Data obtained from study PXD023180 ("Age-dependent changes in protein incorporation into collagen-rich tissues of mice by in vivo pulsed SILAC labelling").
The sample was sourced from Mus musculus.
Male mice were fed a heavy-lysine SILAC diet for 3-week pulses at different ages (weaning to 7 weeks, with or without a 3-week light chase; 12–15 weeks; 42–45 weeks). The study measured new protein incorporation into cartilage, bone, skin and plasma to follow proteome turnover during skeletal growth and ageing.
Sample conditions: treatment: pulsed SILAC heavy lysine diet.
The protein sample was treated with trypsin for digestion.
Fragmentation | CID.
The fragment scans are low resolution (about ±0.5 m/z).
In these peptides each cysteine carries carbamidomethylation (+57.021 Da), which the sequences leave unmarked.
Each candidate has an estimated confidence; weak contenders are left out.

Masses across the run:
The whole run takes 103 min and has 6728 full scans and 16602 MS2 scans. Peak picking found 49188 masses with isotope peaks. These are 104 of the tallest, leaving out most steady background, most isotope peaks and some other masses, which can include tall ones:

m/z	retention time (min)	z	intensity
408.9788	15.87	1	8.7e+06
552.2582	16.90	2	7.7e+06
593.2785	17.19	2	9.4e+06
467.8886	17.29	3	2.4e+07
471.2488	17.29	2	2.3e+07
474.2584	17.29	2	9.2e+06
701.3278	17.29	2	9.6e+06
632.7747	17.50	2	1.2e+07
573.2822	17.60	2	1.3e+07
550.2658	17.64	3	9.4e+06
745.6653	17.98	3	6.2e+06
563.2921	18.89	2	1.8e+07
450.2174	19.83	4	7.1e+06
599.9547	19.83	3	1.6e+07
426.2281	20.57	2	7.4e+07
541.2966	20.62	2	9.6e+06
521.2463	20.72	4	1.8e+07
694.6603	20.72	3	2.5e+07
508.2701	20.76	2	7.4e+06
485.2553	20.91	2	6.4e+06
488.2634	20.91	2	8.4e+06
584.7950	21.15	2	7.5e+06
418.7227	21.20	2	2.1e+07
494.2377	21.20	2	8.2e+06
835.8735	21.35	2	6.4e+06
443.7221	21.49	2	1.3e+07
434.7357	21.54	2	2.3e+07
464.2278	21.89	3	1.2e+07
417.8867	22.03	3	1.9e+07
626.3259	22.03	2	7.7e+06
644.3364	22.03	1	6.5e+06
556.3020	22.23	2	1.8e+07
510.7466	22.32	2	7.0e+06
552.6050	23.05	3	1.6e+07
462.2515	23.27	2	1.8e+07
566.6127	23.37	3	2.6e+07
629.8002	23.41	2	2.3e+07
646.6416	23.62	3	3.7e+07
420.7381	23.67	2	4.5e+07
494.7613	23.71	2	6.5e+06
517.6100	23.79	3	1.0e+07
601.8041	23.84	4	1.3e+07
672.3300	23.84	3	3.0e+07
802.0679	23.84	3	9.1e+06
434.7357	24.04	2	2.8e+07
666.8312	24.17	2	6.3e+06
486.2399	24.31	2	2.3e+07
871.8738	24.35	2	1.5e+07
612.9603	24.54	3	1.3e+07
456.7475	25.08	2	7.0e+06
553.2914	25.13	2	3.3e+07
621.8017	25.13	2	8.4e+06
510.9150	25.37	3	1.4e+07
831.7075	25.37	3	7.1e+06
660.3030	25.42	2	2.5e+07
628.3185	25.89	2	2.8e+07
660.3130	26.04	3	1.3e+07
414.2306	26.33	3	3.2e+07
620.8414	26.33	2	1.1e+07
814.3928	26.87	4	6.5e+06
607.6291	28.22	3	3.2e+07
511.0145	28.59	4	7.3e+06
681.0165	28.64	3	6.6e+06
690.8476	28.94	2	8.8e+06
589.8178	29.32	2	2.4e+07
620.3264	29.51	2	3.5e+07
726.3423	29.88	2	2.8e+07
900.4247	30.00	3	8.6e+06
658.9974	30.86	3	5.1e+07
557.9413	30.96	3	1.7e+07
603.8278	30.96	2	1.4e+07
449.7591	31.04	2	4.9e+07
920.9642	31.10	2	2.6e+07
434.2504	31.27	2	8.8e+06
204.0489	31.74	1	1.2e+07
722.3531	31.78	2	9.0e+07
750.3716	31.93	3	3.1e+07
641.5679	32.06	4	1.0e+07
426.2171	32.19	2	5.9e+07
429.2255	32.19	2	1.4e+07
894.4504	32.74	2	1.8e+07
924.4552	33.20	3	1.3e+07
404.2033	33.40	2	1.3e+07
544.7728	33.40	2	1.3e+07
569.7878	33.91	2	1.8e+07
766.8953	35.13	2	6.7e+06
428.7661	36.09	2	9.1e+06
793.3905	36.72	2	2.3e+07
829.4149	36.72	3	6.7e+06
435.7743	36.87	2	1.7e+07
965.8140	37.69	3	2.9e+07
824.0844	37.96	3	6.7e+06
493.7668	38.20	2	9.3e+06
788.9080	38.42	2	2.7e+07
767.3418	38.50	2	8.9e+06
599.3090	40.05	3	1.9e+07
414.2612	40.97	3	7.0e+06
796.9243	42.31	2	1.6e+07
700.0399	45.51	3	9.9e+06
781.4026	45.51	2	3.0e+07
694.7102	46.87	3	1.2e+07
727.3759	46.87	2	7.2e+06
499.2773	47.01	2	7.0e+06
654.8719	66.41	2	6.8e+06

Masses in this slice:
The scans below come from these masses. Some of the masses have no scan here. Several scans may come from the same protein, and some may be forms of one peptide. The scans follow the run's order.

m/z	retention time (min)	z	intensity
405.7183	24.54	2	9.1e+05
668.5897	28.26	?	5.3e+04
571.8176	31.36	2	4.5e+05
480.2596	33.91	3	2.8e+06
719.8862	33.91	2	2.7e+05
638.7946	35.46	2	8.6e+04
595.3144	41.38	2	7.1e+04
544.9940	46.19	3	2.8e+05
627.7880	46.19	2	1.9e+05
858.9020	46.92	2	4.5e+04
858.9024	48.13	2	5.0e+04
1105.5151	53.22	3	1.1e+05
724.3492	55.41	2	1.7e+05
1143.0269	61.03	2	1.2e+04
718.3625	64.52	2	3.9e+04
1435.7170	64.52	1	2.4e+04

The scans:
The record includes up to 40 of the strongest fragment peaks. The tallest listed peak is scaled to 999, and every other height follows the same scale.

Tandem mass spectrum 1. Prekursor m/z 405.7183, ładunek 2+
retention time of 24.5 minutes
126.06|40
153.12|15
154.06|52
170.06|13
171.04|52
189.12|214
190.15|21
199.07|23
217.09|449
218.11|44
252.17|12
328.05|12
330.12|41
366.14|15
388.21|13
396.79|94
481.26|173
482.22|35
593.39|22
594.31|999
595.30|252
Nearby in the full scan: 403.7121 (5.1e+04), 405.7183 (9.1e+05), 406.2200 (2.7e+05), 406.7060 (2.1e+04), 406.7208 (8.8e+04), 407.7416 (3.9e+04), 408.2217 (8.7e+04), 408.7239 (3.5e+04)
Best hit: SEIDNVK(+6)
Certainty: almost certain
From: Keratin, type II cytoskeletal 5 (Krt5, Q922U2) (or a close relative)
Ions assigned: 153.12 is y1, 189.12 is a2, 199.07 is b2-H2O, 217.09 is b2, 252.17 is y2, 330.12 is b3, 396.79 is parent-H2O^2, 481.26 is y4, 482.22 is y4 M+1, 594.31 is y5, 595.30 is y5 M+1

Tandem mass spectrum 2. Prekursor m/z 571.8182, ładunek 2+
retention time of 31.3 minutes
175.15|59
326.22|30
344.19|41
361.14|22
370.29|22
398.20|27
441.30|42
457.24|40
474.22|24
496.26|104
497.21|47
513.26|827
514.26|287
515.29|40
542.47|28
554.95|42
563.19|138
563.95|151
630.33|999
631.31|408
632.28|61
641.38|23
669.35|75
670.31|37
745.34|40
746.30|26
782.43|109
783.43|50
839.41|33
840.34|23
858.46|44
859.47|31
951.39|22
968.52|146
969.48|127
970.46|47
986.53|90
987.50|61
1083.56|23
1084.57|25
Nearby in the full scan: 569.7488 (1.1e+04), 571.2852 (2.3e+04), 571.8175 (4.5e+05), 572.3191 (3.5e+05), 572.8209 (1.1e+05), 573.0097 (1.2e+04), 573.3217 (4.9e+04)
Best hit: RQLDGVLGER
Certainty: almost certain
From: Keratin, type II cytoskeletal 5 (Krt5, Q922U2) (or a close relative)
Ions assigned: 175.15 is y1, 344.19 is y3-NH3, 361.14 is y3, 370.29 is a3, 398.20 is b3, 457.24 is y4-NH3, 474.22 is y4, 496.26 is b4-NH3, 497.21 is b4-NH3 M+1, 513.26 is b4, 514.26 is b4 M+1, 630.33 is y6, 631.31 is y6 M+1, 641.38 is a6, 669.35 is b6, 670.31 is b6 M+1, 745.34 is y7, 782.43 is b7, 783.43 is b7 M+1, 839.41 is b8, 840.34 is b8 M+1, 858.46 is y8, 951.39 is b9-NH3, 968.52 is b9, 986.53 is y9, 987.50 is y9 M+1

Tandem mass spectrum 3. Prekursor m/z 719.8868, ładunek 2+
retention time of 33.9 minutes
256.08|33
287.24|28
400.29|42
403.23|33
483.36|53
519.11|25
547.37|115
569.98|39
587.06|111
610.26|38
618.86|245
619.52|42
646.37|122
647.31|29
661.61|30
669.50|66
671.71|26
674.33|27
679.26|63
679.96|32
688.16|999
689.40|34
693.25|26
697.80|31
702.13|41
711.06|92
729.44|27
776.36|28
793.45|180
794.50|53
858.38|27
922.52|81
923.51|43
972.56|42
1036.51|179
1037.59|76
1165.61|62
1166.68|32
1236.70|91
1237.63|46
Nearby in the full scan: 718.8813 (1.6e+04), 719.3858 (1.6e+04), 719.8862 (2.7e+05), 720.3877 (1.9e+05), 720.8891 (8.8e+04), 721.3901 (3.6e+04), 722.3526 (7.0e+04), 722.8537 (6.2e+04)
Best hit: TTAENEFVM(ox)LK(+6)K(+6)
Certainty: almost certain
From: Keratin, type II cytoskeletal 5 (Krt5, Q922U2) (or a close relative)
Ions assigned: 256.08 is b3-H2O, 287.24 is y2, 400.29 is y3, 403.23 is b4, 547.37 is y4, 618.86 is y10^2, 646.37 is y5, 647.31 is y5 M+1, 669.50 is y11^2, 711.06 is parent-H2O^2, 793.45 is y6, 794.50 is y6 M+1, 922.52 is y7, 923.51 is y7 M+1, 1036.51 is y8, 1037.59 is y8 M+1, 1165.61 is y9, 1166.68 is y9 M+1, 1236.70 is y10, 1237.63 is y10 M+1

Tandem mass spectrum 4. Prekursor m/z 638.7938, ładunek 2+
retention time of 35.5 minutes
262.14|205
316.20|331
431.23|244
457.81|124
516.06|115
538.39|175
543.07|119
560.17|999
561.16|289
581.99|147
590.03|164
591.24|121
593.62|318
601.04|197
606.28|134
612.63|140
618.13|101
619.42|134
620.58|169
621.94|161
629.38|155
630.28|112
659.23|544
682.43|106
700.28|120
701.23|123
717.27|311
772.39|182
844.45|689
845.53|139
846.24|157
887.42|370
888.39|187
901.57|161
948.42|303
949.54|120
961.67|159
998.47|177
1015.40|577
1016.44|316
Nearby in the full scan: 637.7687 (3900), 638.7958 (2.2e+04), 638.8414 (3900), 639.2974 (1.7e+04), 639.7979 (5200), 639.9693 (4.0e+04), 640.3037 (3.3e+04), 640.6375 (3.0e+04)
Best hit: NM(ox)QDLVEDYK(+6)
Certainty: almost certain
From: Keratin, type II cytoskeletal 5 (Krt5, Q922U2) (or a close relative)
Ions assigned: 262.14 is b2, 316.20 is y2, 431.23 is y3, 560.17 is y4, 561.16 is y4 M+1, 581.99 is y9^2, 618.13 is b5, 659.23 is y5, 700.28 is b6-NH3, 717.27 is b6, 772.39 is y6, 846.24 is b7, 887.42 is y7, 888.39 is y7 M+1, 998.47 is y8-NH3, 1015.40 is y8, 1016.44 is y8 M+1

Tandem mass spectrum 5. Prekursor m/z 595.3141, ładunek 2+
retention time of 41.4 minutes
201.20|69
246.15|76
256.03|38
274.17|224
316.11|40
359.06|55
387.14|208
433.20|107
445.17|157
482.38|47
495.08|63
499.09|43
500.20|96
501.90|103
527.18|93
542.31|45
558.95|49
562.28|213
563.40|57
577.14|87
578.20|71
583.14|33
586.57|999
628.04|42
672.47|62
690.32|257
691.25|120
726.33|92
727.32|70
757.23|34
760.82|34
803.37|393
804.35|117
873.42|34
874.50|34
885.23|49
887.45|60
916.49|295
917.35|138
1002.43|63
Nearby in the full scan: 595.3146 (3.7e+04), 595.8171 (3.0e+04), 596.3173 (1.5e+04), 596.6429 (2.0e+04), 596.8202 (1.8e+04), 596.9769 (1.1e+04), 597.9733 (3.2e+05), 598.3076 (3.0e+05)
Best hit: W(ox)ALLQEQGTK
Certainty: more likely than not
From: Keratin, type II cytoskeletal 5 (Krt5, Q922U2) (or a close relative), if the peptide is right
Ions assigned: 246.15 is a2, 256.03 is b2-H2O, 274.17 is b2, 359.06 is a3, 387.14 is b3, 433.20 is y4, 482.38 is b4-H2O, 500.20 is b4, 562.28 is y5, 563.40 is y5 M+1, 586.57 is parent-H2O^2, 690.32 is y6, 691.25 is y6 M+1, 757.23 is b6, 803.37 is y7, 804.35 is y7 M+1, 916.49 is y8, 917.35 is y8 M+1

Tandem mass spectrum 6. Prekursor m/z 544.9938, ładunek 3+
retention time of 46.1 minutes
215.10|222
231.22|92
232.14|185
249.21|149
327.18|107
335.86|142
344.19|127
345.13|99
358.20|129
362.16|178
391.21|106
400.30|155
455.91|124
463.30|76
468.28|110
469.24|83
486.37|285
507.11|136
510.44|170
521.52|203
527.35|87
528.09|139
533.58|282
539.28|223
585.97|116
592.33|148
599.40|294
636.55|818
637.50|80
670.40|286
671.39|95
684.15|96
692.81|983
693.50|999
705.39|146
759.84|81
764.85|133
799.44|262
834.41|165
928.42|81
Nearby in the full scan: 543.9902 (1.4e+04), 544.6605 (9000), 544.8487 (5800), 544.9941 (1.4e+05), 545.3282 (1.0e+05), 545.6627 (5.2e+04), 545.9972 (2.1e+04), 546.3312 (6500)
Best hit: NK(+6)LTELEEALQK(+6)AK(+6)
Certainty: almost certain
From: Keratin, type II cytoskeletal 5 (Krt5, Q922U2) (or a close relative)
Ions assigned: 232.14 is b2-NH3 or b4^2, 249.21 is b2, 335.86 is y6^2, 344.19 is b3-H2O, 358.20 is y3, 362.16 is b3, 391.21 is y7-H2O^2 or y10^3, 400.30 is y7^2, 463.30 is b4, 468.28 is y4-H2O, 486.37 is y4, 521.52 is y9^2, 539.28 is parent-H2O^3, 585.97 is y10^2, 592.33 is b5, 599.40 is y5, 636.55 is y11^2, 670.40 is y6, 671.39 is y6 M+1, 692.81 is y12^2, 705.39 is b6 or b12^2, 759.84 is y13^2, 799.44 is y7, 834.41 is b7, 928.42 is y8

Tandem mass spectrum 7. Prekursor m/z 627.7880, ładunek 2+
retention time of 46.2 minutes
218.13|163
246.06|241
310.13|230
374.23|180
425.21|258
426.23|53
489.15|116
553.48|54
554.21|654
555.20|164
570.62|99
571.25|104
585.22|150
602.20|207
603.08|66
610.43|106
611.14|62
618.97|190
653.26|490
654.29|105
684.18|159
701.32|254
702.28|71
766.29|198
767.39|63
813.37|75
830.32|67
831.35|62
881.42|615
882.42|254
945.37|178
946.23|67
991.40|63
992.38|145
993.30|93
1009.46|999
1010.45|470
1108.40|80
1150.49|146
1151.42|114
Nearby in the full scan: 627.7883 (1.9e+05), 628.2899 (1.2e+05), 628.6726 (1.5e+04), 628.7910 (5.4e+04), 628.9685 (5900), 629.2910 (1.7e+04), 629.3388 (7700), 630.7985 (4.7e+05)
Best hit: NMQDLVEDYK
Certainty: almost certain
From: Keratin, type II cytoskeletal 5 (Krt5, Q922U2) (or a close relative)
Ions assigned: 218.13 is a2, 246.06 is b2, 310.13 is y2, 374.23 is b3, 425.21 is y3, 426.23 is y3 M+1, 489.15 is b4, 554.21 is y4, 555.20 is y4 M+1, 571.25 is y9^2, 585.22 is b5-NH3, 602.20 is b5, 603.08 is b5 M+1, 618.97 is parent-H2O^2, 653.26 is y5, 654.29 is y5 M+1, 684.18 is b6-NH3, 701.32 is b6, 702.28 is b6 M+1, 766.29 is y6, 767.39 is y6 M+1, 813.37 is b7-NH3, 830.32 is b7, 881.42 is y7, 882.42 is y7 M+1, 945.37 is b8, 946.23 is b8 M+1, 991.40 is y8-H2O, 992.38 is y8-NH3, 993.30 is y8-NH3 M+1, 1009.46 is y8, 1010.45 is y8 M+1, 1108.40 is b9

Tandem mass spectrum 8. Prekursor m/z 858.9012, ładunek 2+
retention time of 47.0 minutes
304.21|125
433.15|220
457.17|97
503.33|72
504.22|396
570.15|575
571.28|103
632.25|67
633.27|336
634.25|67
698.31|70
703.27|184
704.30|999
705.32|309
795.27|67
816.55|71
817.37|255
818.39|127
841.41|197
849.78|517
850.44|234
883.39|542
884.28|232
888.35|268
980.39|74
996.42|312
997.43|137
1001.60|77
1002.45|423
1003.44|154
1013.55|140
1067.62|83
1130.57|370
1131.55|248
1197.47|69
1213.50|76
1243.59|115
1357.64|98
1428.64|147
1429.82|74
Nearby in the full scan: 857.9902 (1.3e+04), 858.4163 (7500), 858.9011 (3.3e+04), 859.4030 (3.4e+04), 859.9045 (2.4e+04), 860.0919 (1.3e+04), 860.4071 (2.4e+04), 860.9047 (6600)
Best hit: QCANLQNAIAEAEQ(deam)R
Certainty: almost certain
From: Keratin, type II cytoskeletal 5 (Krt5, Q922U2) (or a close relative)
Ions assigned: 304.21 is y2, 433.15 is y3, 457.17 is b4-NH3, 504.22 is y4, 570.15 is b5-NH3, 571.28 is b5-NH3 M+1, 633.27 is y5, 634.25 is y5 M+1, 698.31 is b6-NH3, 704.30 is y6, 705.32 is y6 M+1, 795.27 is y14^2, 817.37 is y7, 818.39 is y7 M+1, 849.78 is parent-H2O^2, 883.39 is b8-NH3, 884.28 is b8-NH3 M+1, 888.35 is y8, 996.42 is b9-NH3, 997.43 is b9-NH3 M+1, 1002.45 is y9, 1003.44 is y9 M+1, 1013.55 is b9, 1067.62 is b10-NH3, 1130.57 is y10, 1131.55 is y10 M+1, 1213.50 is b11, 1243.59 is y11, 1357.64 is y12, 1428.64 is y13, 1429.82 is y13 M+1

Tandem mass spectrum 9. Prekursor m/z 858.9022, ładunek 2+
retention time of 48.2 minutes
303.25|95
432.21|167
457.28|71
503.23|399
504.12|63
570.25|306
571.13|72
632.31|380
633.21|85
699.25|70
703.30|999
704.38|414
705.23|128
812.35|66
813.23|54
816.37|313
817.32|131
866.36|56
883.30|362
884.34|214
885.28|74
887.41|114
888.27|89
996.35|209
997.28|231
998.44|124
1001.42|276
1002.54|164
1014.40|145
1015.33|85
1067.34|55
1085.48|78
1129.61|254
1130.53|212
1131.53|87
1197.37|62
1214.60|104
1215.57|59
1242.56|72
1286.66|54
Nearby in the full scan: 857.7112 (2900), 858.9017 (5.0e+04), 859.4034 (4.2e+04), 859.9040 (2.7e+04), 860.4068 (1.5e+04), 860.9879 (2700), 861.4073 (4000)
Best hit: QCAN(deam)LQNAIAEAEQR
Certainty: about even
Could also be: Q(deam)CANLQNAIAEAEQR - less likely
Same sequence; the site is what is uncertain.
From: Keratin, type II cytoskeletal 5 (Krt5, Q922U2) (or a close relative)
Ions assigned (top candidate): 303.25 is y2, 432.21 is y3, 457.28 is b4-H2O, 503.23 is y4, 504.12 is y4 M+1, 570.25 is b5-H2O, 632.31 is y5, 633.21 is y5 M+1, 699.25 is b6-NH3, 703.30 is y6, 704.38 is y6 M+1, 812.35 is b7-H2O, 816.37 is y7, 817.32 is y7 M+1, 883.30 is b8-H2O, 887.41 is y8, 996.35 is b9-H2O, 1001.42 is y9, 1002.54 is y9 M+1, 1014.40 is b9, 1015.33 is b9 M+1, 1067.34 is b10-H2O, 1085.48 is b10, 1129.61 is y10, 1130.53 is y10 M+1, 1197.37 is b11-NH3, 1214.60 is b11, 1215.57 is b11 M+1, 1242.56 is y11

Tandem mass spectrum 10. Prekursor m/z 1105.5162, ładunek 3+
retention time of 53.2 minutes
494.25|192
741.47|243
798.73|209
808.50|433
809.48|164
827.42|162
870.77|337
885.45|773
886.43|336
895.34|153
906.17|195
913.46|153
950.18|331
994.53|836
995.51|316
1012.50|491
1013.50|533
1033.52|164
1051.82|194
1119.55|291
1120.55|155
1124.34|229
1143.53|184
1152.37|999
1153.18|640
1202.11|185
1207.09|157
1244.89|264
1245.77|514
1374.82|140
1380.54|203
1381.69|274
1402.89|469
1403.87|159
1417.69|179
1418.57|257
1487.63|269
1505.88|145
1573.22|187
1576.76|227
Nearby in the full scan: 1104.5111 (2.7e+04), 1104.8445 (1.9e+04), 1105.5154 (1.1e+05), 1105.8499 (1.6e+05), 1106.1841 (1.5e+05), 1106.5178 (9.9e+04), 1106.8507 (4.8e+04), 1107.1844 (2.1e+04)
Best hit: GGGGLGLGSGLSVGGSGFSAGSSQGGM(ox)SFGSGGGSGSSVK(+6)
Certainty: highly likely
From: Keratin, type II cytoskeletal 5 (Krt5, Q922U2) (or a close relative)
Ions assigned: 494.25 is b7-H2O, 741.47 is y9, 870.77 is y20^2, 885.45 is y11, 886.43 is y11 M+1, 906.17 is y21^2, 913.46 is b12, 994.53 is b13-H2O, 995.51 is b13-H2O M+1, 1012.50 is b13, 1051.82 is y24^2, 1119.55 is y13, 1120.55 is y13 M+1, 1152.37 is y27^2, 1244.89 is y29^2, 1380.54 is y16, 1417.69 is b18

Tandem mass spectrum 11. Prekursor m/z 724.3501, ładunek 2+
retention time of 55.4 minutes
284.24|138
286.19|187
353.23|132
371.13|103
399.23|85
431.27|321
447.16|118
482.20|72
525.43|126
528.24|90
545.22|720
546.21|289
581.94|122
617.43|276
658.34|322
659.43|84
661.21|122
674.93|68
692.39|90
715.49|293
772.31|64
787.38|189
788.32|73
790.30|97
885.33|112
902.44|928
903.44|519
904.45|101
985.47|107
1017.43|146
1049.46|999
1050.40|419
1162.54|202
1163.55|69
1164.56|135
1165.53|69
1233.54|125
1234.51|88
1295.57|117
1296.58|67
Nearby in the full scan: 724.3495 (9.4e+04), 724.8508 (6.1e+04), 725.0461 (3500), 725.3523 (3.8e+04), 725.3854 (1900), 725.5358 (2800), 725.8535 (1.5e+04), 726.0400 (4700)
Best hit: VDALM(ox)DEINFMK(+6)
Certainty: almost certain
From: Keratin, type II cytoskeletal 5 (Krt5, Q922U2) (or a close relative)
Ions assigned: 284.24 is y2, 286.19 is b3, 371.13 is a4, 399.23 is b4, 431.27 is y3, 525.43 is y8^2, 528.24 is b5-H2O or y4-NH3, 545.22 is y4, 546.21 is b5, 581.94 is y9^2, 617.43 is y10^2, 658.34 is y5, 659.43 is y5 M+1, 661.21 is b6, 674.93 is y11^2, 715.49 is parent-H2O^2, 772.31 is b7-H2O, 787.38 is y6, 788.32 is y6 M+1, 790.30 is b7, 885.33 is b8-H2O or y7-NH3, 902.44 is y7, 1017.43 is b9, 1049.46 is y8, 1050.40 is y8 M+1, 1162.54 is y9, 1163.55 is y9 M+1, 1164.56 is b10, 1165.53 is b10 M+1, 1233.54 is y10, 1234.51 is y10 M+1, 1295.57 is b11, 1296.58 is b11 M+1

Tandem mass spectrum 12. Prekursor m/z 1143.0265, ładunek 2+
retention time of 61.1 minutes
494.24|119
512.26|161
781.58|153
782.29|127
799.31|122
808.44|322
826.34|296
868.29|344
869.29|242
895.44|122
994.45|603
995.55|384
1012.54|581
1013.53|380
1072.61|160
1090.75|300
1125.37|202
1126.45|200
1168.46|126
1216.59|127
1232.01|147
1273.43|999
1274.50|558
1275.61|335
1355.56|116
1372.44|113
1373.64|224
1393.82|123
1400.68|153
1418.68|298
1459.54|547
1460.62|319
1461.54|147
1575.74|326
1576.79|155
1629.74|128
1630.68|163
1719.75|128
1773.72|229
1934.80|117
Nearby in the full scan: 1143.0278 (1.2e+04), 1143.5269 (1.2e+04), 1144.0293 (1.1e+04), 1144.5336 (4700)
Best hit: GGGGLGLGSGLSVGGSGFSAGSSQGGMS
Certainty: highly likely
From: Keratin, type II cytoskeletal 5 (Krt5, Q922U2) (or a close relative)
Ions assigned: 494.24 is b7-H2O, 512.26 is b7, 808.44 is b11-H2O, 826.34 is b11, 868.29 is y10, 869.29 is y10 M+1, 895.44 is b12-H2O, 994.45 is b13-H2O, 995.55 is b13-H2O M+1, 1012.54 is b13, 1013.53 is b13 M+1, 1216.59 is y14, 1273.43 is y15, 1274.50 is y15 M+1, 1355.56 is y16-NH3, 1372.44 is y16, 1400.68 is b18-NH3, 1459.54 is y17, 1460.62 is y17 M+1, 1575.74 is b20, 1576.79 is b20 M+1, 1629.74 is y19, 1719.75 is b22, 1773.72 is y21, 1934.80 is b24

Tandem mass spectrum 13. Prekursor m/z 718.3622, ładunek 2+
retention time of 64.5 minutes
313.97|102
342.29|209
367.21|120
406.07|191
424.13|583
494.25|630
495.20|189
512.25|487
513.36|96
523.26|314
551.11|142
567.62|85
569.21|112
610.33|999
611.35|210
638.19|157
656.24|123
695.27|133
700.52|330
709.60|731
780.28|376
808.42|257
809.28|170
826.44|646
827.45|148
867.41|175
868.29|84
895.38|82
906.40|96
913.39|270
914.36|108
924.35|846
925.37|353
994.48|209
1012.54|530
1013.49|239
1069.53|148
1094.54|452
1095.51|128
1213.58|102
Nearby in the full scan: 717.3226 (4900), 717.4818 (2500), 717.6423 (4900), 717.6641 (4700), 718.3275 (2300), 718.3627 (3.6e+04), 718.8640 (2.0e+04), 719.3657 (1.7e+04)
Relative to scan 12, this peptide measures about 849.33 Da lighter. Shared peaks include scan 12's b7, b11 and b13. Shifted by that mass: scan 12's y14 to 367.21 (y4 here), y15 to 424.13 (y5 here), y16 to 523.26 (y6 here), y17 to 610.33 (y7 here), y19 to 780.28 (y9 here).
Best hit: GGGGLGLGSGLSVGGSGF
Certainty: almost certain
From: Keratin, type II cytoskeletal 5 (Krt5, Q922U2) (or a close relative)
Ions assigned: 342.29 is b5, 367.21 is y4, 406.07 is y5-H2O, 424.13 is y5, 494.25 is b7-H2O, 495.20 is b7-H2O M+1, 512.25 is b7, 513.36 is b7 M+1, 523.26 is y6, 569.21 is b8, 610.33 is y7, 611.35 is y7 M+1, 656.24 is b9, 695.27 is b10-H2O, 709.60 is parent-H2O^2, 780.28 is y9, 808.42 is b11-H2O, 809.28 is b11-H2O M+1, 826.44 is b11, 827.45 is b11 M+1, 867.41 is y10, 868.29 is y10 M+1, 895.38 is b12-H2O, 906.40 is y11-H2O, 913.39 is b12, 914.36 is b12 M+1, 924.35 is y11, 925.37 is y11 M+1, 994.48 is b13-H2O, 1012.54 is b13, 1013.49 is b13 M+1, 1069.53 is b14, 1094.54 is y13, 1095.51 is y13 M+1, 1213.58 is b16

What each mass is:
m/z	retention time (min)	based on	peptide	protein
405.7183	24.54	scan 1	SEIDNVK(+6)	Krt5 (or a close relative)
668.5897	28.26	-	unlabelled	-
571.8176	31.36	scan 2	RQLDGVLGER	Krt5 (or a close relative)
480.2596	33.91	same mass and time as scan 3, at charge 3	TTAENEFVM(ox)LK(+6)K(+6)	Krt5 (or a close relative)
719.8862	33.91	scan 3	TTAENEFVM(ox)LK(+6)K(+6)	Krt5 (or a close relative)
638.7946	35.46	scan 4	NM(ox)QDLVEDYK(+6)	Krt5 (or a close relative)
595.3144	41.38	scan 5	W(ox)ALLQEQGTK (uncertain)	Krt5 (or a close relative), if the peptide is right
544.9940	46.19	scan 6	NK(+6)LTELEEALQK(+6)AK(+6)	Krt5 (or a close relative)
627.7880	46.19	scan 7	NMQDLVEDYK	Krt5 (or a close relative)
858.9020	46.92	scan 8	QCANLQNAIAEAEQ(deam)R	Krt5 (or a close relative)
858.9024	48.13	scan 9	QCAN(deam)LQNAIAEAEQR (site uncertain)	Krt5 (or a close relative)
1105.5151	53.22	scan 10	GGGGLGLGSGLSVGGSGFSAGSSQGGM(ox)SFGSGGGSGSSVK(+6)	Krt5 (or a close relative)
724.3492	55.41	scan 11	VDALM(ox)DEINFMK(+6)	Krt5 (or a close relative)
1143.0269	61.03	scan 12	GGGGLGLGSGLSVGGSGFSAGSSQGGMS	Krt5 (or a close relative)
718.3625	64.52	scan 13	GGGGLGLGSGLSVGGSGF	Krt5 (or a close relative)
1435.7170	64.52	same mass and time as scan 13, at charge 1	GGGGLGLGSGLSVGGSGF	Krt5 (or a close relative)

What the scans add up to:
- Scans 1, 2, 3, 4, 6, 7, 8, 9, 10, 11, 12 and 13: 10 peptides of Keratin, type II cytoskeletal 5 (Krt5, Q922U2). These scans cover residues 222-231, 240-249, 260-271, 287-298, 392-398, 400-414, 424-437 and 527-566 of its 580 residues. Scan 5 may belong here too.